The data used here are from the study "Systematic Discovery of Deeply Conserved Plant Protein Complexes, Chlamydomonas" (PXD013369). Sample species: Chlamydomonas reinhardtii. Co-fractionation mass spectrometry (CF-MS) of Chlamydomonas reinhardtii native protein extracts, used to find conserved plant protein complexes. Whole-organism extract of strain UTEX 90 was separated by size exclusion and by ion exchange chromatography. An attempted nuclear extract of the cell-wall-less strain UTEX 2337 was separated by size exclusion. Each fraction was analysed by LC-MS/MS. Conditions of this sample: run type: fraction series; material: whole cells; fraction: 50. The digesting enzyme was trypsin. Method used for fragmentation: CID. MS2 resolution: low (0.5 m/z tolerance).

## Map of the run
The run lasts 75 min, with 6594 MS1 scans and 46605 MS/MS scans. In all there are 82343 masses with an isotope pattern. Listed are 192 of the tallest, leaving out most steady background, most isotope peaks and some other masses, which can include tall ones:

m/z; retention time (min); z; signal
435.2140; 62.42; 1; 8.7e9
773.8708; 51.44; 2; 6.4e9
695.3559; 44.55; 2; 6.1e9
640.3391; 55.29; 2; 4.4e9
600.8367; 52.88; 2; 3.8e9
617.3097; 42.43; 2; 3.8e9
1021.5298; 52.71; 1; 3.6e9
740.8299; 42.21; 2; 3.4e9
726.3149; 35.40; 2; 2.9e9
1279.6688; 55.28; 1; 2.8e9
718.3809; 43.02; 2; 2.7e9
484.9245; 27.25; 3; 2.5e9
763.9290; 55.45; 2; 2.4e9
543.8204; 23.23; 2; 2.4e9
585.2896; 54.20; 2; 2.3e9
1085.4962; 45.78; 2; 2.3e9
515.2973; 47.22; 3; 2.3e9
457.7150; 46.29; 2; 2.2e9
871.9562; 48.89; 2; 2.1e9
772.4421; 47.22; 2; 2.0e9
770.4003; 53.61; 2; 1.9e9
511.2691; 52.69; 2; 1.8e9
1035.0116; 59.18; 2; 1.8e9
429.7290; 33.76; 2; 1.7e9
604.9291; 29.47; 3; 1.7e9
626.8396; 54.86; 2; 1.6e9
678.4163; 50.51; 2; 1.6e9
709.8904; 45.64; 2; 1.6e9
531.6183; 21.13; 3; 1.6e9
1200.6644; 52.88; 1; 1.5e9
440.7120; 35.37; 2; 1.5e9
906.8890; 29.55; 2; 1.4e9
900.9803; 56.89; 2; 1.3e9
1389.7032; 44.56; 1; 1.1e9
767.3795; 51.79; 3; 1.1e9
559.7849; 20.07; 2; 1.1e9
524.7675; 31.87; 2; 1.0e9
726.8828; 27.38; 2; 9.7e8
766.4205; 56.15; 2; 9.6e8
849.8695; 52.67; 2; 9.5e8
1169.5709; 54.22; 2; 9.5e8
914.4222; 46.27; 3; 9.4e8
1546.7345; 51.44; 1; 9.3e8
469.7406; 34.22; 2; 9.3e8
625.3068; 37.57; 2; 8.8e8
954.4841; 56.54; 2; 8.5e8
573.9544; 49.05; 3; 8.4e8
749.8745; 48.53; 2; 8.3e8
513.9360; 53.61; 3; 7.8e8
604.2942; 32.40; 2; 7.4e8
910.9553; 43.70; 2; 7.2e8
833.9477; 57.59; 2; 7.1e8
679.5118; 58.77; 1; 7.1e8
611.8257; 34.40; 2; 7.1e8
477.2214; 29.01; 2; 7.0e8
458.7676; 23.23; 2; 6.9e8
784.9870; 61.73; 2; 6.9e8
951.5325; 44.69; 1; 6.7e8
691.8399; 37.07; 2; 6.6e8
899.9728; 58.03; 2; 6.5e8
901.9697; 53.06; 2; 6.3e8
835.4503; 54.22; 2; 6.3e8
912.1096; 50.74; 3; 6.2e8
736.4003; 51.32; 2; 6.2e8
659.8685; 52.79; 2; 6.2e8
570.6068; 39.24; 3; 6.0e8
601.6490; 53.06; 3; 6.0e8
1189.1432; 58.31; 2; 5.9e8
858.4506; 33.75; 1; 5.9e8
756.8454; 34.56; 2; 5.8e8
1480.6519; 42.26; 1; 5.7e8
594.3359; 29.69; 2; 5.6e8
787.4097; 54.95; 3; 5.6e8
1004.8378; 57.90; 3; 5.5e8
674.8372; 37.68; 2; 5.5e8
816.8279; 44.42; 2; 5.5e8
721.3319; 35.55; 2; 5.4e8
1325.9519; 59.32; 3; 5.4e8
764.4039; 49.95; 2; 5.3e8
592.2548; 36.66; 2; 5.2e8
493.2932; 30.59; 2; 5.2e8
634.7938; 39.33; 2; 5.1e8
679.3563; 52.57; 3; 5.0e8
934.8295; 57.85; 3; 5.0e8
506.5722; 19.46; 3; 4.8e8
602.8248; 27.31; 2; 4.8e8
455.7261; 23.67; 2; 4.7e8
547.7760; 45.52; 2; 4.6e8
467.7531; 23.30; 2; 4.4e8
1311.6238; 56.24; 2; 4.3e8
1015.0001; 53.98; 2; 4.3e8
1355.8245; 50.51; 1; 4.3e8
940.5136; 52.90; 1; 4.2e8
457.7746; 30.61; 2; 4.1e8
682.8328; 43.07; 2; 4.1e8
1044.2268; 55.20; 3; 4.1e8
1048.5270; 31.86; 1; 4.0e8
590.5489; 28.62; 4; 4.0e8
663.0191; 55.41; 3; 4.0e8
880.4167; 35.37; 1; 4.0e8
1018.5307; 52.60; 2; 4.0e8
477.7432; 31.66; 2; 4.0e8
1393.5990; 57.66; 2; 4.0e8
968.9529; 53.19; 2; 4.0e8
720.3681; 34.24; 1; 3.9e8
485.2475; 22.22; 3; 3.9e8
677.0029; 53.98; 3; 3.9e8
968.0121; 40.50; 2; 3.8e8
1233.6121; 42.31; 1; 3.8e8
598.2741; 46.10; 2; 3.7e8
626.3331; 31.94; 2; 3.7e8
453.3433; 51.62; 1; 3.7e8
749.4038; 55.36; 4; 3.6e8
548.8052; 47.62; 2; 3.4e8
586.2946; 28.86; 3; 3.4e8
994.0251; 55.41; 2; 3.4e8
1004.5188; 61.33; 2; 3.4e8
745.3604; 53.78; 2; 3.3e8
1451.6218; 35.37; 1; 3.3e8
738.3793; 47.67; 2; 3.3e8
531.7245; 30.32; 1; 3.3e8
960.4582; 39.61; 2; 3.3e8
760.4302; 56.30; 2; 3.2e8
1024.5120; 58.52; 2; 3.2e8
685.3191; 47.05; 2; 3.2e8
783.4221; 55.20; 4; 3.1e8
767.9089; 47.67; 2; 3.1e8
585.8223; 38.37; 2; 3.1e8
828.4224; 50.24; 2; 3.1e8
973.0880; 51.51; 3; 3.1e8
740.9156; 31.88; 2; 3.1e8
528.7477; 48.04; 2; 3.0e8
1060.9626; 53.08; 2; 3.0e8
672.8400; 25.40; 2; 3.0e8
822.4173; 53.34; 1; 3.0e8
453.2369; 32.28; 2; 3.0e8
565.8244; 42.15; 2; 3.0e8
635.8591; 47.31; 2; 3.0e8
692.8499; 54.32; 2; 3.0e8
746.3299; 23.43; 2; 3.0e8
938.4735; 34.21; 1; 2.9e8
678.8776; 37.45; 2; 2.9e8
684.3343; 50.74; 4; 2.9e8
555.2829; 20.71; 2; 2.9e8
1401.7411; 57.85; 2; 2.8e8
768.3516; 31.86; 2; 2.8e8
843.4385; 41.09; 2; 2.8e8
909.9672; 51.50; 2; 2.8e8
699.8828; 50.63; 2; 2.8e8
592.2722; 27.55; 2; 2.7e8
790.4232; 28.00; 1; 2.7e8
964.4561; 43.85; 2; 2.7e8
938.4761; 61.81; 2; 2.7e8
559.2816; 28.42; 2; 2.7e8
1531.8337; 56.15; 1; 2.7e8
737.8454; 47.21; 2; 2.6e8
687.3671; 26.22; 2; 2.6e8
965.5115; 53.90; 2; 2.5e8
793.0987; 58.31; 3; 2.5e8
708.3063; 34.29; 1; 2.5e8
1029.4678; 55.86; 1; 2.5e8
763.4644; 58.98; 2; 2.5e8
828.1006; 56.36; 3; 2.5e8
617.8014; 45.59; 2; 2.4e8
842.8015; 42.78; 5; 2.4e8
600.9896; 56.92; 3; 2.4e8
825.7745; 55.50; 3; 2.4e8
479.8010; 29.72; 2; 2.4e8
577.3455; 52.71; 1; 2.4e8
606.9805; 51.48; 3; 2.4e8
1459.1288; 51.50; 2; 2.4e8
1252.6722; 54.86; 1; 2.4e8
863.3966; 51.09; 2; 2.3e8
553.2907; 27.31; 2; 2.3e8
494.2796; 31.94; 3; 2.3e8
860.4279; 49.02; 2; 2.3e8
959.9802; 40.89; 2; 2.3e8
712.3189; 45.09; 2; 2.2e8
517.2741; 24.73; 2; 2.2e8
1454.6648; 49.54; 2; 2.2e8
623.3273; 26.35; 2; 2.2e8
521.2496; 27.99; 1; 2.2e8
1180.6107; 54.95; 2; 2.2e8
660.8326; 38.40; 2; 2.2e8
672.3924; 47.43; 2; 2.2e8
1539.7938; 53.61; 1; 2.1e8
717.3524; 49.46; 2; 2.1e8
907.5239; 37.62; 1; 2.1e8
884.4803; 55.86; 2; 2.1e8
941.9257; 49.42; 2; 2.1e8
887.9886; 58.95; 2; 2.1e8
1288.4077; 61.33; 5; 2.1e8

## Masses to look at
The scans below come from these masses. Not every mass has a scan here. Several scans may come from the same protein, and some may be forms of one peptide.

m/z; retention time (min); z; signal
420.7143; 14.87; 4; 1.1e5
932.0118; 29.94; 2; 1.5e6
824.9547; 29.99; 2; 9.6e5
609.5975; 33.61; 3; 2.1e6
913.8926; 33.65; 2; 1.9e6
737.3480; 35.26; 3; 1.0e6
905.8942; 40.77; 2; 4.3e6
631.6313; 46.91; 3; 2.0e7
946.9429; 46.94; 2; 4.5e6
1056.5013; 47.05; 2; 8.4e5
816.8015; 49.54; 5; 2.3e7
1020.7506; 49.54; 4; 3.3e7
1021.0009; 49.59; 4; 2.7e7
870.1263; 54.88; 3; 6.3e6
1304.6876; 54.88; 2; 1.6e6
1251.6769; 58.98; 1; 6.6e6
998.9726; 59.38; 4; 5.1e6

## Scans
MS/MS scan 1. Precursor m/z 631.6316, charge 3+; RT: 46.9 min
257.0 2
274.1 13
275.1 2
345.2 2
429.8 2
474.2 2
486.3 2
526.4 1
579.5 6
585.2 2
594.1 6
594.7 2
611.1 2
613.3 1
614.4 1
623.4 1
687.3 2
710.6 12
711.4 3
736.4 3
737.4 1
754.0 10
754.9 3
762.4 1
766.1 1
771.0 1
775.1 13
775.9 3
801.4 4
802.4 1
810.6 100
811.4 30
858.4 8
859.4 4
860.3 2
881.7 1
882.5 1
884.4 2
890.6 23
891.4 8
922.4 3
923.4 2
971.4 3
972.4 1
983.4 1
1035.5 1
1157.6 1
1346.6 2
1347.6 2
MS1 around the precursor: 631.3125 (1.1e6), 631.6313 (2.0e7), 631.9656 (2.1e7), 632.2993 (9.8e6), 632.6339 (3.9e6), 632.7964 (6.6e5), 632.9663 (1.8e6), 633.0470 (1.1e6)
Top hit: IC[+57.0215]AEYVWIGGSMHDVR (prob. 0.99)
Protein: Glutamine synthetase cytosolic isozyme (GLN1, Q42688)
Ions assigned:
y8 858.4
y8++ 429.8
y9 971.4
y9++ 486.3
y10 1157.6
y10++ 579.5
y12++ 710.6
y13++ 775.1
y15++ 890.6
y15+++ 594.1
b3 345.2
b4 474.2
b6 736.4
b7 922.4
b8 1035.5
b2 or y2 274.1
y14++ or b14++ 810.6
b6 iso1 737.4
y8 iso1 859.4
b7 iso1 923.4
y9 iso1 972.4

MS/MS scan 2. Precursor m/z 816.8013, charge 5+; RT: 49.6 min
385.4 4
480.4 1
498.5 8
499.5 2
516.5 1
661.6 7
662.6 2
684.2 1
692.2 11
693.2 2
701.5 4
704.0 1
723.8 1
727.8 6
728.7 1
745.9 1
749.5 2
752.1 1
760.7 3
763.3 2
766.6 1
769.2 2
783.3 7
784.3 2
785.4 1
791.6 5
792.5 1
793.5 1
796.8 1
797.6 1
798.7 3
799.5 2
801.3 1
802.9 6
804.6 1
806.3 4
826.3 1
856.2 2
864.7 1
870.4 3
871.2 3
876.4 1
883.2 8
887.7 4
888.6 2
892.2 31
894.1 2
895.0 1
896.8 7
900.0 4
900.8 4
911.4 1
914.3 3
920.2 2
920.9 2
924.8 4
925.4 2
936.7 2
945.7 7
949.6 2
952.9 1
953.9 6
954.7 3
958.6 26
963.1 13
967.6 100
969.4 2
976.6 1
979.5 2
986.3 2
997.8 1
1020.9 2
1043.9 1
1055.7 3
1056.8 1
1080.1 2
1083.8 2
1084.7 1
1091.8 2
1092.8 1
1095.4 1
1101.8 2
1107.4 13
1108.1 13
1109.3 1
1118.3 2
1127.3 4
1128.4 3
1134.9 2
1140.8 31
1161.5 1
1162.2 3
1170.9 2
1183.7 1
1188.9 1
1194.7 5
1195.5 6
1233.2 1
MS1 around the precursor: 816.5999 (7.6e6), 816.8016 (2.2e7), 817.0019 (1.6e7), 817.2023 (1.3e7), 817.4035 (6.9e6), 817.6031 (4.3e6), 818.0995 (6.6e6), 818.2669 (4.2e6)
Top hit: TLSTIPTKPEDLPHWNYDGSSTGQAPGHDSEVYLIPR via the M+1 peak (prob. 0.75) or TLSTIPTKPEDLPHWN[+0.9840]YDGSSTGQAPGHDSEVYLIPR (prob. 0.10)
The 1 Da shift has two readings: isotope or deamidation.
Protein: Glutamine synthetase cytosolic isozyme (GLN1, Q42688)
Ions assigned, assuming the first:
y12++ 692.2
b20++ 1127.3
b31+++ 1107.4
y8-H2O 958.6

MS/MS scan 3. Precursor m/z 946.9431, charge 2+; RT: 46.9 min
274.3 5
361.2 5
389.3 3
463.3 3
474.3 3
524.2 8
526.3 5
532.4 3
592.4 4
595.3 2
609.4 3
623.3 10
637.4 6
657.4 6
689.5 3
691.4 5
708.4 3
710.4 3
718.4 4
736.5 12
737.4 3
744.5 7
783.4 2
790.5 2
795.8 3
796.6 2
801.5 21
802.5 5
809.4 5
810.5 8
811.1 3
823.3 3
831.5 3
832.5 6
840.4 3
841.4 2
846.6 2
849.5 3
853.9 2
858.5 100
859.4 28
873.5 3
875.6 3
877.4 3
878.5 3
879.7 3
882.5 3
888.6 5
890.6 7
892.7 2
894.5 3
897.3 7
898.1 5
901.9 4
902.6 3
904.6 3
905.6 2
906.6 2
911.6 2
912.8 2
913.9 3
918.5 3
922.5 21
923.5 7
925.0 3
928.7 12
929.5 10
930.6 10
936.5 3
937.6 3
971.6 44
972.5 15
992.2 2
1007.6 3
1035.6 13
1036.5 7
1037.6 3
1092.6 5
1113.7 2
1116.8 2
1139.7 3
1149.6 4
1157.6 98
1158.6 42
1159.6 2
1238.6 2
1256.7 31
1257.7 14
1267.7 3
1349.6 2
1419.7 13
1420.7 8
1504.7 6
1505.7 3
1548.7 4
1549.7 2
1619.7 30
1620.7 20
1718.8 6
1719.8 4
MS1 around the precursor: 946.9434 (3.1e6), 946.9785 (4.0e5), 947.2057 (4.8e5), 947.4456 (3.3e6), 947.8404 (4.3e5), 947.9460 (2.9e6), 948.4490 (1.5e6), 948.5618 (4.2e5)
Same neutral mass as scan 1, in a different charge state and at about the same time. Shared peaks include scan 1's b4, b6, b7, b8, y8, y9, y10 and y12++.
Top hit: IC[+57.0215]AEYVWIGGSMHDVR (prob. 0.99)
Protein: Glutamine synthetase cytosolic isozyme (GLN1, Q42688)
Ions assigned:
y3 389.3
y4 526.3
y5 657.4
y6 744.5
y7 801.5
y8 858.5
y9 971.6
y10 1157.6
y11 1256.7
y12 1419.7
y12++ 710.4
y13 1548.7
b4 474.3
b5 637.4
b6 736.5
b7 922.5
b8 1035.6
b9 1092.6
b10 1149.6
b13 1504.7
b15 1718.8
y7-H2O 783.4
y8-H2O 840.4
y10-H2O 1139.7
y11-H2O 1238.6
b6-H2O 718.4
b7-H2O 904.6
b12-H2O 1349.6
a5 609.4
a6 708.4
a7 894.5
a8 1007.6
y14++ or b14++ 810.5
b14 or y14 1619.7
b6 iso1 737.4
y7 iso1 802.5
y8 iso1 859.4
b7-H2O iso1 905.6
b7 iso1 923.5
y9 iso1 972.5
b8 iso1 1036.5
y10 iso1 1158.6
y11 iso1 1257.7
y12 iso1 1420.7
b13 iso1 1505.7
y13 iso1 1549.7
b15 iso1 1719.8

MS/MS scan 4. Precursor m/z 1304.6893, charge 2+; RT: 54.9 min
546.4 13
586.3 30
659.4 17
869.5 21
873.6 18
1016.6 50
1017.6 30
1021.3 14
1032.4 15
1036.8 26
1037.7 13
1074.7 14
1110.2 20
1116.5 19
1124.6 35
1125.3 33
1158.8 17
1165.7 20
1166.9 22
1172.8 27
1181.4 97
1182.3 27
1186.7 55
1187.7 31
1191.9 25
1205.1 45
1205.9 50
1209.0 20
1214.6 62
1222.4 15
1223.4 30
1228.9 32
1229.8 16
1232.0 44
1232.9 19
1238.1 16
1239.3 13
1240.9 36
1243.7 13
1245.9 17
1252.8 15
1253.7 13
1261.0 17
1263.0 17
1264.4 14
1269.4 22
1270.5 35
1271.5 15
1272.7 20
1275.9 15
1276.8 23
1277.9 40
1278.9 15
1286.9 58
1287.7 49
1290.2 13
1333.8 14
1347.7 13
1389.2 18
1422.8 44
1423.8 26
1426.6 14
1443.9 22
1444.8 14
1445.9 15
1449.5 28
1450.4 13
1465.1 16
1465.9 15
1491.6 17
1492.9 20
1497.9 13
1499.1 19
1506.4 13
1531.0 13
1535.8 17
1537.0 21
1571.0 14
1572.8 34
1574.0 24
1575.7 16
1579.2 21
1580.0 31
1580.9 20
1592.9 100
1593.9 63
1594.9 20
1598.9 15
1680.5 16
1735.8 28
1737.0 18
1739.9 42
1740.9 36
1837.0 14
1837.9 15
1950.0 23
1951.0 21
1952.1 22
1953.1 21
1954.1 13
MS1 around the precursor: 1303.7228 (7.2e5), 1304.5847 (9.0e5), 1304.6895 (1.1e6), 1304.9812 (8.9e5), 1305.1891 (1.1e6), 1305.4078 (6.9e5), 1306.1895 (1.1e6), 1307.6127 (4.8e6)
Top hit: AKKEEPWFGIEQEYTLLNAITK (prob. 0.99)
Protein: Glutamine synthetase cytosolic isozyme (GLN1, Q42688)
Ions assigned:
y5 546.4
y6 659.4
y8 873.6
y9 1036.8
y10 1165.7
y12 1422.8
y13 1535.8
y14 1592.9
y15 1739.9
y20++ 1205.1
y21++ 1269.4
b5 586.3
b7 869.5
b8 1016.6
b10 1186.7
b12 1443.9
b13 1572.8
b14 1735.8
b15 1837.0
b16 1950.0
b19++ 1124.6
b20++ 1181.4
b21++ 1232.0
b12-NH3 1426.6
b8 iso1 1017.6
y9 iso1 1037.7
b10 iso1 1187.7
y12 iso1 1423.8
b12 iso1 1444.8
b13 iso1 1574.0
y14 iso1 1593.9
b14 iso1 1737.0
y15 iso1 1740.9
b15 iso1 1837.9
b16 iso1 1951.0

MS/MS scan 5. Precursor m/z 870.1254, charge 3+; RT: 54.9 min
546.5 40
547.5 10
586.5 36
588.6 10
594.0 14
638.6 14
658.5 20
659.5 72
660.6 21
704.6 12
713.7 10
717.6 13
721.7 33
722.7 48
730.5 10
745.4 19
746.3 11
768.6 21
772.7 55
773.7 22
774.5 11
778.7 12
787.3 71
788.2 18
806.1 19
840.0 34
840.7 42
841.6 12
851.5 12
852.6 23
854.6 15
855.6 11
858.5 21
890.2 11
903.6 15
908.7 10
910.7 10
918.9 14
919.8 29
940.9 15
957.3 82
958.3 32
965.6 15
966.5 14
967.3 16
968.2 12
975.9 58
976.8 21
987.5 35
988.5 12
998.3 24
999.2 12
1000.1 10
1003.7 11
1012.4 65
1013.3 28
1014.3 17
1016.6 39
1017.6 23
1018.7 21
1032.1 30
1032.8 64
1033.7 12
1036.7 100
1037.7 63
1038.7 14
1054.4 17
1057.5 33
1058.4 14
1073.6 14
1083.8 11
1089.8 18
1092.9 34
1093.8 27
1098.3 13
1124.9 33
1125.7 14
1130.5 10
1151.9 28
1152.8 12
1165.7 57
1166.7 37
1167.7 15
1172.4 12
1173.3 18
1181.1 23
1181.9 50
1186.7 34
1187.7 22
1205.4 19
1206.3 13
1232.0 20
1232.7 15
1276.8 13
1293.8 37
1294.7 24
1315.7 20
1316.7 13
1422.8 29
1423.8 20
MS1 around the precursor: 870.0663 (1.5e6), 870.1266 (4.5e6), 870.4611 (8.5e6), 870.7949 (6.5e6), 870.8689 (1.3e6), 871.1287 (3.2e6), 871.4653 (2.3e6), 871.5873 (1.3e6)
The same neutral mass as scan 4, at another charge and at about the same time. Recurring here: that scan's b19++, b21++, y5, y6, y9, y10, y12 and y20++.
Top hit: AKKEEPWFGIEQEYTLLNAITK (prob. 0.99)
Protein: Glutamine synthetase cytosolic isozyme (GLN1, Q42688)
Ions assigned:
y5 546.5
y6 659.5
y7 772.7
y9 1036.7
y10 1165.7
y11 1293.8
y12 1422.8
y13++ 768.6
y17++ 1012.4
y20++ 1205.4
b5 586.5
b8 1016.6
b9 1073.6
b10 1186.7
b10++ 594.0
b11 1315.7
b11++ 658.5
b12++ 722.7
b13++ 787.3
b15++ 918.9
b16++ 975.9
b17++ 1032.1
b19++ 1124.9
b21++ 1232.0
b7-H2O 851.5
y5 iso1 547.5
y6 iso1 660.6
y7 iso1 773.7
b8 iso1 1017.6
y9 iso1 1037.7
y10 iso1 1166.7
b10 iso1 1187.7
y11 iso1 1294.7
b11 iso1 1316.7
y12 iso1 1423.8

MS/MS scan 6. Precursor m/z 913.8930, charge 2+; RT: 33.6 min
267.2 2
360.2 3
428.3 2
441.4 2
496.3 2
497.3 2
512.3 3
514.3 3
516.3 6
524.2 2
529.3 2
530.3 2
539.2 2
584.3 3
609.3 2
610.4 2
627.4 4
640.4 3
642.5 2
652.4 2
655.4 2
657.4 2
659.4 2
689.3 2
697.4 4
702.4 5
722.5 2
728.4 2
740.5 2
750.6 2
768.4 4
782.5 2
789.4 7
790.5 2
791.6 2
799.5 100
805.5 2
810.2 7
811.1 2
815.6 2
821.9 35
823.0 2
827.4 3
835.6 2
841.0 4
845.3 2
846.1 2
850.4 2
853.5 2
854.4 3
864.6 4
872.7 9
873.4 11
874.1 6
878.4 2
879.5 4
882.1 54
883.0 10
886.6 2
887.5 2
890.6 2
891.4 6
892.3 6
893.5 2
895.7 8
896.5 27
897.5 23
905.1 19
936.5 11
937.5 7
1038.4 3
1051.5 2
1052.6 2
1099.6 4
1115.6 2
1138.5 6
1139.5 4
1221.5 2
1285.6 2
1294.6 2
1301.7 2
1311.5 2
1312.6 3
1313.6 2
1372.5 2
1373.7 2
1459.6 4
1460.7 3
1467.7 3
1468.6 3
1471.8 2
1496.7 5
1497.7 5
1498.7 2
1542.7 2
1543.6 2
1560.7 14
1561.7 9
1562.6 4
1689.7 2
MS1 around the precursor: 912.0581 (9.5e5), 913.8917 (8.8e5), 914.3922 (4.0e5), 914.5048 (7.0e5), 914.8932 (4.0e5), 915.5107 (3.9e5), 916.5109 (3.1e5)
Top hit: HETSSM[+15.9949]SDFSWGVANR (prob. 0.99)
Protein: Glutamine synthetase cytosolic isozyme (GLN1, Q42688)
Ions assigned:
y3 360.2
y5 516.3
y6 702.4
y7 789.4
y8 936.5
y10 1138.5
y11 1285.6
y12 1372.5
y13 1459.6
y14 1560.7
y15++ 845.3
b2 267.2
b6 689.3
b8 891.4
b9 1038.4
b11 1311.5
b13 1467.7
y4-H2O 441.4
y14-H2O 1542.7
y14-NH3 1543.6
b5-H2O 524.2
b8-H2O 873.4
a5 514.3
p-H2O++ 905.1
y7 iso1 790.5
y8 iso1 937.5
y10 iso1 1139.5
y12 iso1 1373.7
y13 iso1 1460.7
b13 iso1 1468.6
y14 iso1 1561.7

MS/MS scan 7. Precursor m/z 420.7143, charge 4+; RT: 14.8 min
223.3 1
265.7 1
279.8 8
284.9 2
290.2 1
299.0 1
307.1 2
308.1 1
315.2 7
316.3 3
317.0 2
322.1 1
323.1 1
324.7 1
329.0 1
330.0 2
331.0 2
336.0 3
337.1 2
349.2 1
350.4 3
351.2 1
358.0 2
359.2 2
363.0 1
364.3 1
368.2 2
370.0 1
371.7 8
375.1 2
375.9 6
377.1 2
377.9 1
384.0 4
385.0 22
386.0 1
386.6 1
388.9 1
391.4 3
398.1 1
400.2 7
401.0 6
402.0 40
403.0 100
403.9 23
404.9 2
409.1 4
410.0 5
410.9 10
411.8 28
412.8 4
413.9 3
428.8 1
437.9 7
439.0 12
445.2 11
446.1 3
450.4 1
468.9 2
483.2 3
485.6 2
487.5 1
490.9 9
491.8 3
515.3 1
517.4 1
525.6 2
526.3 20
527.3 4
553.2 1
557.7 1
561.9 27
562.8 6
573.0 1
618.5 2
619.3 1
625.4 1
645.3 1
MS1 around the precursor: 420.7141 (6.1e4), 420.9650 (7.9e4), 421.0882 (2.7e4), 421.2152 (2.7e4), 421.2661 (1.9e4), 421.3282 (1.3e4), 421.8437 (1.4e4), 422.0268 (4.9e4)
Top hit: HAVHIAAYGEGNERR (prob. 0.99)
Protein: Glutamine synthetase cytosolic isozyme (GLN1, Q42688)
Ions assigned:
y8++ 490.9
y9++ 526.3
y10++ 561.9
b4 445.2
b4 iso1 446.1

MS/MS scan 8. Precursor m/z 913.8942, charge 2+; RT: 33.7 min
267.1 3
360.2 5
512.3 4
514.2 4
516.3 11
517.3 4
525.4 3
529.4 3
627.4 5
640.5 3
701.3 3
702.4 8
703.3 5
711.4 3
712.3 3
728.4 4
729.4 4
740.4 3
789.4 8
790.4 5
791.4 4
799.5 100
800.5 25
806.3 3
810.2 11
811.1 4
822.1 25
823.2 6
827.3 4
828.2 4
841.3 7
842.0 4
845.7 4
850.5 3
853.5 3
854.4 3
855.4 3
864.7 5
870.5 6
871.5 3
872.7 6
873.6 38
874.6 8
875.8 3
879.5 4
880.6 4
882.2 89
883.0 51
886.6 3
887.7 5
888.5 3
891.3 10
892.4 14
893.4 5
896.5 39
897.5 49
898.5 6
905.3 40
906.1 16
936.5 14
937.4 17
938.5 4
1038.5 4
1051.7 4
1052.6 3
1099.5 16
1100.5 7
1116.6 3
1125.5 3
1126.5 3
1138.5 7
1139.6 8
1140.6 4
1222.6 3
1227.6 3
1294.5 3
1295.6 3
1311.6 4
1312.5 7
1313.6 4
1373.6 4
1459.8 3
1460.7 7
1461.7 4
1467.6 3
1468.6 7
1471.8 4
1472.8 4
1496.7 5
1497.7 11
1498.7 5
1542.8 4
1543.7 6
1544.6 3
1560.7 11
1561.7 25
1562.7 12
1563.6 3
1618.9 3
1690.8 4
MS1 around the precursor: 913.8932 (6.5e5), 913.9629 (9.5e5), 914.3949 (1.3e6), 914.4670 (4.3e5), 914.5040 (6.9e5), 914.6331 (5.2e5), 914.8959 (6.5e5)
Same precursor as scan 6 and at about the same time. Recurring here: that scan's y3, y5, y6, y7, y8, y10, y13 and y14.
Top hit: HETSSM[+15.9949]SDFSWGVANR (prob. 0.99)
Protein: Glutamine synthetase cytosolic isozyme (GLN1, Q42688)
Ions assigned:
y3 360.2
y5 516.3
y6 702.4
y7 789.4
y8 936.5
y10 1138.5
y13 1459.8
y14 1560.7
b2 267.1
b8 891.3
b9 1038.5
b10 1125.5
b11 1311.6
b13 1467.6
y14-H2O 1542.8
y14-NH3 1543.7
a5 514.2
p-H2O++ 905.3
y5 iso1 517.3
y6 iso1 703.3
y7 iso1 790.4
y14-NH3 iso1 1544.6

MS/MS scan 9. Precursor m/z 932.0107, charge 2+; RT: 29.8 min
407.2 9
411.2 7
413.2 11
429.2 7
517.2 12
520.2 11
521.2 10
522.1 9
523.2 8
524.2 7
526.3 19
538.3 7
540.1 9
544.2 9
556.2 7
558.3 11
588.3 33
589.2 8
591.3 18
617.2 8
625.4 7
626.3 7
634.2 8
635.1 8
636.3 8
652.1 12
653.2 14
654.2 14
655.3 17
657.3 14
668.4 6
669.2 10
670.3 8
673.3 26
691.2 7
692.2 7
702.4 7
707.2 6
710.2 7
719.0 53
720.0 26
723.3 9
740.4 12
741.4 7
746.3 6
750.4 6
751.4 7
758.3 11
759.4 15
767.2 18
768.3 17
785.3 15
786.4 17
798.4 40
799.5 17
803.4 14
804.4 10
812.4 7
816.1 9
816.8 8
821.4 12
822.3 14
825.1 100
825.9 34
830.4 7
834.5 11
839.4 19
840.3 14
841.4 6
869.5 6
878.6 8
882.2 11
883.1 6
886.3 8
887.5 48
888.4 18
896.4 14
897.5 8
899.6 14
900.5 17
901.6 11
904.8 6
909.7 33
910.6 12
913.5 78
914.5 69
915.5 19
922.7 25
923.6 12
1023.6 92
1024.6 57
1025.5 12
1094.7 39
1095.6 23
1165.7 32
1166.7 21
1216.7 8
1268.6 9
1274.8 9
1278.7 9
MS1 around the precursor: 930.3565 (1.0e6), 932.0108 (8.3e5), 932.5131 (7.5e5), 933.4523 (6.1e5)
Top hit: VNPDGTLAAPKPIPTNTR via the M+1 peak (prob. 0.99)
Protein: Glutamine synthetase cytosolic isozyme (GLN1, Q42688)
Ions assigned:
y5 588.3
y7 798.4
y9 1023.6
y10 1094.7
y11 1165.7
y12 1278.7
y14++ 719.0
y16++ 825.1
y17++ 882.2
b9 839.4
b13 1274.8
b8-H2O 750.4
b8-NH3 751.4
b9-H2O 821.4
a6 556.2
a8 740.4
p-H2O++ 922.7
y5 iso1 589.2
y7 iso1 799.5
y9 iso1 1024.6
y10 iso1 1095.6
y11 iso1 1166.7

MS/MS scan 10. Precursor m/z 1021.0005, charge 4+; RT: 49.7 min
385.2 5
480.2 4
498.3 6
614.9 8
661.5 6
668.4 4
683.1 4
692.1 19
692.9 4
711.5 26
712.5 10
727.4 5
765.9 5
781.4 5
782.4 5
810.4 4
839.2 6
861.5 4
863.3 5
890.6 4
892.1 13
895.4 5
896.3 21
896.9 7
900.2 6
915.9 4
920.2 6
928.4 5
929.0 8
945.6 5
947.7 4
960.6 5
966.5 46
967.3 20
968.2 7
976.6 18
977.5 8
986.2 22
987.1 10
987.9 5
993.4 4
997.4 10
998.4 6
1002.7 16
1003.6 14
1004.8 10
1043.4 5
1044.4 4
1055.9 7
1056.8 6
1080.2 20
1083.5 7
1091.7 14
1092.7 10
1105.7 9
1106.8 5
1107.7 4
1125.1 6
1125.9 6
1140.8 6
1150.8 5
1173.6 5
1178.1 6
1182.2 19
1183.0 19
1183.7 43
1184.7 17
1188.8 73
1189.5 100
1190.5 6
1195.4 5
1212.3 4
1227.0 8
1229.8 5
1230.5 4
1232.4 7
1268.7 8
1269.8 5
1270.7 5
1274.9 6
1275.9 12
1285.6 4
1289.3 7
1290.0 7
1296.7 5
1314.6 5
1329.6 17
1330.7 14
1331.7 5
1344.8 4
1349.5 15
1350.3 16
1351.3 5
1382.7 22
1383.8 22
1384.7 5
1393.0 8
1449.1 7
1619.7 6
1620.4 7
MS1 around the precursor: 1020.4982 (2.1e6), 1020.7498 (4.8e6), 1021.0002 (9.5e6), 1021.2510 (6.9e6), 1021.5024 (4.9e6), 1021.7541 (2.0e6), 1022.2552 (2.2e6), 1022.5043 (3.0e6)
Top hit: TLSTIPTKPEDLPHWNYDGSSTGQAPGHDSEVYLIPR via the M+2 peak (prob. 0.95)
Protein: Glutamine synthetase cytosolic isozyme (GLN1, Q42688)
Ions assigned:
y5 661.5
y8 976.6
y9 1091.7
y11 1285.6
y12 1382.7
y12++ 692.1
y19++ 986.2
y21++ 1125.1
y22++ 1182.2
y24+++ 896.3
y26+++ 966.5
y29+++ 1080.2
y32+++ 1188.8
b11 1183.7
b12 1296.7
b25++ 1349.5
y11-NH3 or a12 1268.7
y8 iso1 977.5
y9 iso1 1092.7
b11 iso1 1184.7

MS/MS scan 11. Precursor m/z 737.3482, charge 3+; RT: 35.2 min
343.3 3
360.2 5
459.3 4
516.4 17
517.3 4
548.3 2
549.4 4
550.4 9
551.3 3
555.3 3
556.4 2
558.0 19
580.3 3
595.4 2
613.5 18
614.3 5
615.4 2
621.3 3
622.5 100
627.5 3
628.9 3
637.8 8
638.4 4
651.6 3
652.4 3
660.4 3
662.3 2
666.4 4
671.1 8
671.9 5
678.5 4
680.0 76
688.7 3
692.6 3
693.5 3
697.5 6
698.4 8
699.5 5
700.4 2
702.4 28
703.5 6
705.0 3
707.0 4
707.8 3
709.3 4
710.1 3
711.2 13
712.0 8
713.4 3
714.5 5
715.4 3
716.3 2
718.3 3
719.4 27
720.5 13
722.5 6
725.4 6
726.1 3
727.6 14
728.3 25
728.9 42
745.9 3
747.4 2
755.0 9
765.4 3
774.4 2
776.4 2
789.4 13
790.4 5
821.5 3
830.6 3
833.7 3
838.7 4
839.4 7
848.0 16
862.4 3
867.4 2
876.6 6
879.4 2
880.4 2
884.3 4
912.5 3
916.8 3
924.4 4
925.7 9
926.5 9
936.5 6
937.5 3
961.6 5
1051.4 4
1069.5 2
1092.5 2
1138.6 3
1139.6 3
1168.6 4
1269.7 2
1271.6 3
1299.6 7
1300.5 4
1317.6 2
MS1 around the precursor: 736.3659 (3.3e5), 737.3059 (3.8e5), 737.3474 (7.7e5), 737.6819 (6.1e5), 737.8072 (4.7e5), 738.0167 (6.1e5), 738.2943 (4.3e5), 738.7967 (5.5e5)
Relative to scan 8, this peptide measures about 383.25 Da heavier. The peaks in common include that scan's y3, y5, y6, y7, y8 and y10.
Top hit: LTGKHETSSMSDFSWGVANR (prob. 0.99)
Protein: Glutamine synthetase cytosolic isozyme (GLN1, Q42688)
Ions assigned:
y3 360.2
y4 459.3
y5 516.4
y6 702.4
y7 789.4
y8 936.5
y9 1051.4
y10 1138.6
y11 1269.7
b6 666.4
b13++ 711.2
b14++ 755.0
b15++ 848.0
y5 iso1 517.3
y6 iso1 703.5
y7 iso1 790.4
y8 iso1 937.5
y10 iso1 1139.6

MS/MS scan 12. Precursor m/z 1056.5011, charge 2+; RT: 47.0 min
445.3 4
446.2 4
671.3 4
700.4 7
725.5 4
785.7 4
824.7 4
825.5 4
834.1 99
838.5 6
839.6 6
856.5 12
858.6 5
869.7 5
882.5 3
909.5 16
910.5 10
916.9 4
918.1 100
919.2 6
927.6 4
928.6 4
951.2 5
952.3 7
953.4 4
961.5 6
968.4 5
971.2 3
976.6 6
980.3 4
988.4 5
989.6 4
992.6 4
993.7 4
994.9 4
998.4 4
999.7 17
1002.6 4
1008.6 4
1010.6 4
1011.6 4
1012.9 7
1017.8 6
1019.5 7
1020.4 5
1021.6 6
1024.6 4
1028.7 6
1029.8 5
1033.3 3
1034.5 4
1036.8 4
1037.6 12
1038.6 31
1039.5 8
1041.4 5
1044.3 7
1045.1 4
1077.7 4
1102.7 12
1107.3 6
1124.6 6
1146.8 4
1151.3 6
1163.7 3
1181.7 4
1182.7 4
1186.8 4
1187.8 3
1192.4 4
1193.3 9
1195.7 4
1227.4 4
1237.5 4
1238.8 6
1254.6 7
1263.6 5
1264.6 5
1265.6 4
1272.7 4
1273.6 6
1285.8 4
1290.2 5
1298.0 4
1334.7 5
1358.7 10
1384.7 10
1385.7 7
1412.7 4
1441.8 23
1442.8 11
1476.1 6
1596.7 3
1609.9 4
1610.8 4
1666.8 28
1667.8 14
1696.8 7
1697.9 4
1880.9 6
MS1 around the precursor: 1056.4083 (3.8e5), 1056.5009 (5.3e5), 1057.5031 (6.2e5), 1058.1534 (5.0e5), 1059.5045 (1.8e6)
Top hit: GGYPAPQGPYYCSAGAGVAIGR (prob. 0.99)
Protein: Glutamine synthetase cytosolic isozyme (GLN1, Q42688)
Ions assigned:
y10 858.6
y11 961.5
y12 1124.6
y14 1384.7
y15 1441.8
y17 1666.8
y17++ 834.1
y19++ 918.1
y20++ 999.7
b7 671.3
b10 988.4
b12 1254.6
b14 1412.7
b18 1696.8
b20 1880.9
b12-NH3 1237.5
b10 iso1 989.6
y14 iso1 1385.7
y15 iso1 1442.8
y17 iso1 1667.8
b18 iso1 1697.9

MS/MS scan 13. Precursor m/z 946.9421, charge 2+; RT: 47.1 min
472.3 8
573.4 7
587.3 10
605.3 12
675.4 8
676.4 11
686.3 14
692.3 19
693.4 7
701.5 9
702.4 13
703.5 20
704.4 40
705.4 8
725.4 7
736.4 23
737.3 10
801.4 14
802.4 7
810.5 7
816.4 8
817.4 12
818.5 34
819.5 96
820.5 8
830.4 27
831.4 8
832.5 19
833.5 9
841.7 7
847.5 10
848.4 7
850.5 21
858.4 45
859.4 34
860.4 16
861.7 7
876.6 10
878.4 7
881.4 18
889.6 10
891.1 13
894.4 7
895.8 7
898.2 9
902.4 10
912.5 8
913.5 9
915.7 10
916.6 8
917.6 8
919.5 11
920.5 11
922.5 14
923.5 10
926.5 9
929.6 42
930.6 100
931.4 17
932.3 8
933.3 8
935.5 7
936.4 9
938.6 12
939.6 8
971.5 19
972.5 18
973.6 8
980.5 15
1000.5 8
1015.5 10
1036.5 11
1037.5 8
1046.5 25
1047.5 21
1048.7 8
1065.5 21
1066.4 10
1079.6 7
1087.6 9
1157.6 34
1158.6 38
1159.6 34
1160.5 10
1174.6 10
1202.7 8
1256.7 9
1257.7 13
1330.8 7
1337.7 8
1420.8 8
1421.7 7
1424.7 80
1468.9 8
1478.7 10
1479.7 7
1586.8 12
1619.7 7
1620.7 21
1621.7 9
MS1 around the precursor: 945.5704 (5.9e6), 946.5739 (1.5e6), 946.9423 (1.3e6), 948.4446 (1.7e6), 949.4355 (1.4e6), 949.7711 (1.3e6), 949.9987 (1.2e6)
The same precursor as scan 3 and at about the same time. Recurring here: scan 3's b6, b7, y7, y8, y9, y10 and y11.
Top hit: IC[+57.0215]AEYVWIGGSMHDVR (prob. 0.90)
Protein: Glutamine synthetase cytosolic isozyme (GLN1, Q42688)
Ions assigned:
y7 801.4
y8 858.4
y9 971.5
y10 1157.6
y11 1256.7
b6 736.4
b7 922.5
a7 894.4
b6 iso1 737.3
y7 iso1 802.4
b7 iso1 923.5

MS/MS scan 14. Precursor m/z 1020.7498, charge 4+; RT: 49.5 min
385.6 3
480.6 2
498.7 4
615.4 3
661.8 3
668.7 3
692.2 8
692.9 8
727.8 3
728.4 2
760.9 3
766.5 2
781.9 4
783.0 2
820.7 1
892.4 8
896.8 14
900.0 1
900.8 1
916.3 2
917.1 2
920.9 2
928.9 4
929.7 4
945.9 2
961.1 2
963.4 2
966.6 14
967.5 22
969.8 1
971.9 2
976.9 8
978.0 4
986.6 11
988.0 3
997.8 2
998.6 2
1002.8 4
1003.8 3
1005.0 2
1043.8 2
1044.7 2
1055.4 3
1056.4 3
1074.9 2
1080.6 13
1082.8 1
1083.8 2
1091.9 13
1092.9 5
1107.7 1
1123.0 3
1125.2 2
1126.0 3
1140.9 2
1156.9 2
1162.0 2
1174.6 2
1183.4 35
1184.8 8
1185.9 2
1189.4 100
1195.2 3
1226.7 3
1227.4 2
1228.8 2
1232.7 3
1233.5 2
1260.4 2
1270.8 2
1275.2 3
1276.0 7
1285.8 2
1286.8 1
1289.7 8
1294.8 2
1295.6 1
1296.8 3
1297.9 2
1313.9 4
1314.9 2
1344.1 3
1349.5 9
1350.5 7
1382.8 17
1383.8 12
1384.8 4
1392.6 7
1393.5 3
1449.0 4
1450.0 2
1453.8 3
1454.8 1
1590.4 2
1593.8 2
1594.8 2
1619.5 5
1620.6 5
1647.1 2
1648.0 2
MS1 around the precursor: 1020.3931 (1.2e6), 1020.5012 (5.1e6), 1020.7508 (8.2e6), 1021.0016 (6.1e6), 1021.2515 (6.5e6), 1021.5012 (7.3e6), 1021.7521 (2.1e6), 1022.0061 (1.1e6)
Top hit: TLSTIPTKPEDLPHWNYDGSSTGQAPGHDSEVYLIPR via the M+1 peak (prob. 0.25) or TLSTIPTKPEDLPHWN[+0.9840]YDGSSTGQAPGHDSEVYLIPR (prob. 0.25) or TLSTIPTKPEDLPHWNYDGSSTGQ[+0.9840]APGHDSEVYLIPR (prob. 0.25)
Protein: Glutamine synthetase cytosolic isozyme (GLN1, Q42688), if the peptide is right
Ions assigned, assuming the first:
y8 976.9
y9 1091.9
y11 1285.8
y12 1382.8
y13 1453.8
y20++ 1043.8
y21++ 1125.2
y23++ 1275.2
y24++ 1344.1
y25++ 1392.6
y26++ 1449.0
y26+++ 966.6
y29++ 1619.5
b12 1296.8
b18++ 1055.4
b24++ 1313.9
b25++ 1349.5
y8 iso1 978.0
y9 iso1 1092.9
y11 iso1 1286.8
b12 iso1 1297.9
y12 iso1 1383.8
y13 iso1 1454.8

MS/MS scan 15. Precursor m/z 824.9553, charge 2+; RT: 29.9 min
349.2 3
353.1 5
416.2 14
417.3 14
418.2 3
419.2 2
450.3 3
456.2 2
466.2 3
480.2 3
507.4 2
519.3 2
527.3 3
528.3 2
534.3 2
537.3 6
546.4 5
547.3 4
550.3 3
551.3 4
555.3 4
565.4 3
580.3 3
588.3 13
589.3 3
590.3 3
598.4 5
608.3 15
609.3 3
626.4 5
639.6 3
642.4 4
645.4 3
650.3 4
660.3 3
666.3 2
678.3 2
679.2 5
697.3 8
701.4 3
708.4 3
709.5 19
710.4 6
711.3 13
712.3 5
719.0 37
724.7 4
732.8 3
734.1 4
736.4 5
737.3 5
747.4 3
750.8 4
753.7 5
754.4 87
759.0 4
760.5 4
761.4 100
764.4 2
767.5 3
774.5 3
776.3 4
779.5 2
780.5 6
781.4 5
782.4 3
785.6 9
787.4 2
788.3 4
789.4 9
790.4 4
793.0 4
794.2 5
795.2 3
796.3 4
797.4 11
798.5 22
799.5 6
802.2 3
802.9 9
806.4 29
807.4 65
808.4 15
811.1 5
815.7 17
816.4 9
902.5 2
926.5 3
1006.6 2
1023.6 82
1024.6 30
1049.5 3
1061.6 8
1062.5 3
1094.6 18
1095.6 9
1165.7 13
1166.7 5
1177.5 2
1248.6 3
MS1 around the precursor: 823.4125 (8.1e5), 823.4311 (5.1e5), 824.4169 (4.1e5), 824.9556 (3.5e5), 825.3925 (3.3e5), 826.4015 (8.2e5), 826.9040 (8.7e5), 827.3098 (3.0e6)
Top hit: PDGTLAAPKPIPTNTR (prob. 0.99)
Protein: Glutamine synthetase cytosolic isozyme (GLN1, Q42688)
Ions assigned:
y5 588.3
y6 701.4
y7 798.5
y8 926.5
y9 1023.6
y10 1094.6
y11 1165.7
y14++ 719.0
b6 555.3
b7 626.4
b11 1061.6
y7-H2O 780.5
y9-NH3 1006.6
b4-H2O 353.1
b5-H2O 466.2
b6-H2O 537.3
b7-H2O 608.3
a6 527.3
a7 598.4
p-H2O++ 815.7
y5 iso1 589.3
b7-H2O iso1 609.3
y7 iso1 799.5
y9 iso1 1024.6
b11 iso1 1062.5
y10 iso1 1095.6
y11 iso1 1166.7

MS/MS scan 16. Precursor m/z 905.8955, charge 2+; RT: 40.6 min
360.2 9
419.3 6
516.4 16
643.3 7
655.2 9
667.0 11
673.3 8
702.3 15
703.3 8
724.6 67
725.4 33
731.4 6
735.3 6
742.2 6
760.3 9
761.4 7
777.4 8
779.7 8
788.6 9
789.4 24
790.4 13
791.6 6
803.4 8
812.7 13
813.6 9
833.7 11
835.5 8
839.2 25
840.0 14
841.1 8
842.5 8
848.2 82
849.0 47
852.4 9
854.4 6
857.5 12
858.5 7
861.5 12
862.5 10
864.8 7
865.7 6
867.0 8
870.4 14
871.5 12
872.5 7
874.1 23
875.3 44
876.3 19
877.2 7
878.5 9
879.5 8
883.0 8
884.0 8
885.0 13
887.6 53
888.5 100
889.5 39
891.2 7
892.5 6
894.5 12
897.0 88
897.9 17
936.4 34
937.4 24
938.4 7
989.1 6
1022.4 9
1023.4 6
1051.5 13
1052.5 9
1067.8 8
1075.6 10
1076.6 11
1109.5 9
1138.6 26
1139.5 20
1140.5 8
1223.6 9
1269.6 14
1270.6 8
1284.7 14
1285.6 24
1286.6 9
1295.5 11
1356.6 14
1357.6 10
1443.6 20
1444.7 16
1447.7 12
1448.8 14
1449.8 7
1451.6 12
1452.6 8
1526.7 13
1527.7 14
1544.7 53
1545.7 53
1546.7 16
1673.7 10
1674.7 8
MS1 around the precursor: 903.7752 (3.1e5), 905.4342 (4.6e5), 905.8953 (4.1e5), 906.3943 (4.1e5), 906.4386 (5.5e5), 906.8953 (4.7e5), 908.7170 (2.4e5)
Against scan 6, this peptide measures about 16.00 Da lighter. The peaks in common include that scan's y3, y5, y6, y7, y8 and y10. Shifted by that mass: scan 6's b6 to 673.3, b8 to 875.3, b9 to 1022.4, b11 to 1295.5, b13 to 1451.6.
Top hit: HETSSMSDFSWGVANR (prob. 0.99)
Protein: Glutamine synthetase cytosolic isozyme (GLN1, Q42688)
Ions assigned:
y3 360.2
y5 516.4
y6 702.3
y7 789.4
y8 936.4
y9 1051.5
y10 1138.6
y11 1269.6
y12 1356.6
y13 1443.6
y14 1544.7
y15 1673.7
b6 673.3
b7 760.3
b8 875.3
b9 1022.4
b10 1109.5
b11 1295.5
b13 1451.6
y14-H2O 1526.7
y14-NH3 1527.7
b6-H2O 655.2
b7-H2O 742.2
p-H2O++ 897.0
y6 iso1 703.3
y7 iso1 790.4
b8 iso1 876.3
y8 iso1 937.4
b9 iso1 1023.4
y9 iso1 1052.5
y10 iso1 1139.5
y11 iso1 1270.6
y12 iso1 1357.6
y13 iso1 1444.7
b13 iso1 1452.6
y14 iso1 1545.7
y15 iso1 1674.7

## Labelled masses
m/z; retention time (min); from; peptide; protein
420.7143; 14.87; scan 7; HAVHIAAYGEGNERR; GLN1
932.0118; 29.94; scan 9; VNPDGTLAAPKPIPTNTR via the M+1 peak; GLN1
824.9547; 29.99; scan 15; PDGTLAAPKPIPTNTR; GLN1
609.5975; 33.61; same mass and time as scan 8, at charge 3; HETSSM[+15.9949]SDFSWGVANR; GLN1
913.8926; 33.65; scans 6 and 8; HETSSM[+15.9949]SDFSWGVANR; GLN1
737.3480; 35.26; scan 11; LTGKHETSSMSDFSWGVANR; GLN1
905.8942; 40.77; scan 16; HETSSMSDFSWGVANR; GLN1
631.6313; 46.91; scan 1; IC[+57.0215]AEYVWIGGSMHDVR; GLN1
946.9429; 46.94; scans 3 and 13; IC[+57.0215]AEYVWIGGSMHDVR; GLN1
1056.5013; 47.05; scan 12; GGYPAPQGPYYCSAGAGVAIGR; GLN1
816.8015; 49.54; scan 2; TLSTIPTKPEDLPHWNYDGSSTGQAPGHDSEVYLIPR via the M+1 peak (uncertain); GLN1
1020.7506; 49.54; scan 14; TLSTIPTKPEDLPHWNYDGSSTGQAPGHDSEVYLIPR via the M+1 peak (only a guess); GLN1, if the peptide is right
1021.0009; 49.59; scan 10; TLSTIPTKPEDLPHWNYDGSSTGQAPGHDSEVYLIPR via the M+2 peak; GLN1
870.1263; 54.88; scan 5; AKKEEPWFGIEQEYTLLNAITK; GLN1
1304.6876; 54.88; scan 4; AKKEEPWFGIEQEYTLLNAITK; GLN1
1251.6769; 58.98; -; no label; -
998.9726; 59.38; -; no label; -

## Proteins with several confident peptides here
- Scans 1, 2, 3, 4, 5, 6, 7, 8, 9, 10, 11, 12, 13, 15 and 16: 9 peptides of Glutamine synthetase cytosolic isozyme (GLN1, Q42688). These scans cover residues 38-53, 58-94, 119-136, 146-167, 175-196 and 305-339 of its 382 residues. Scan 14 may belong here too.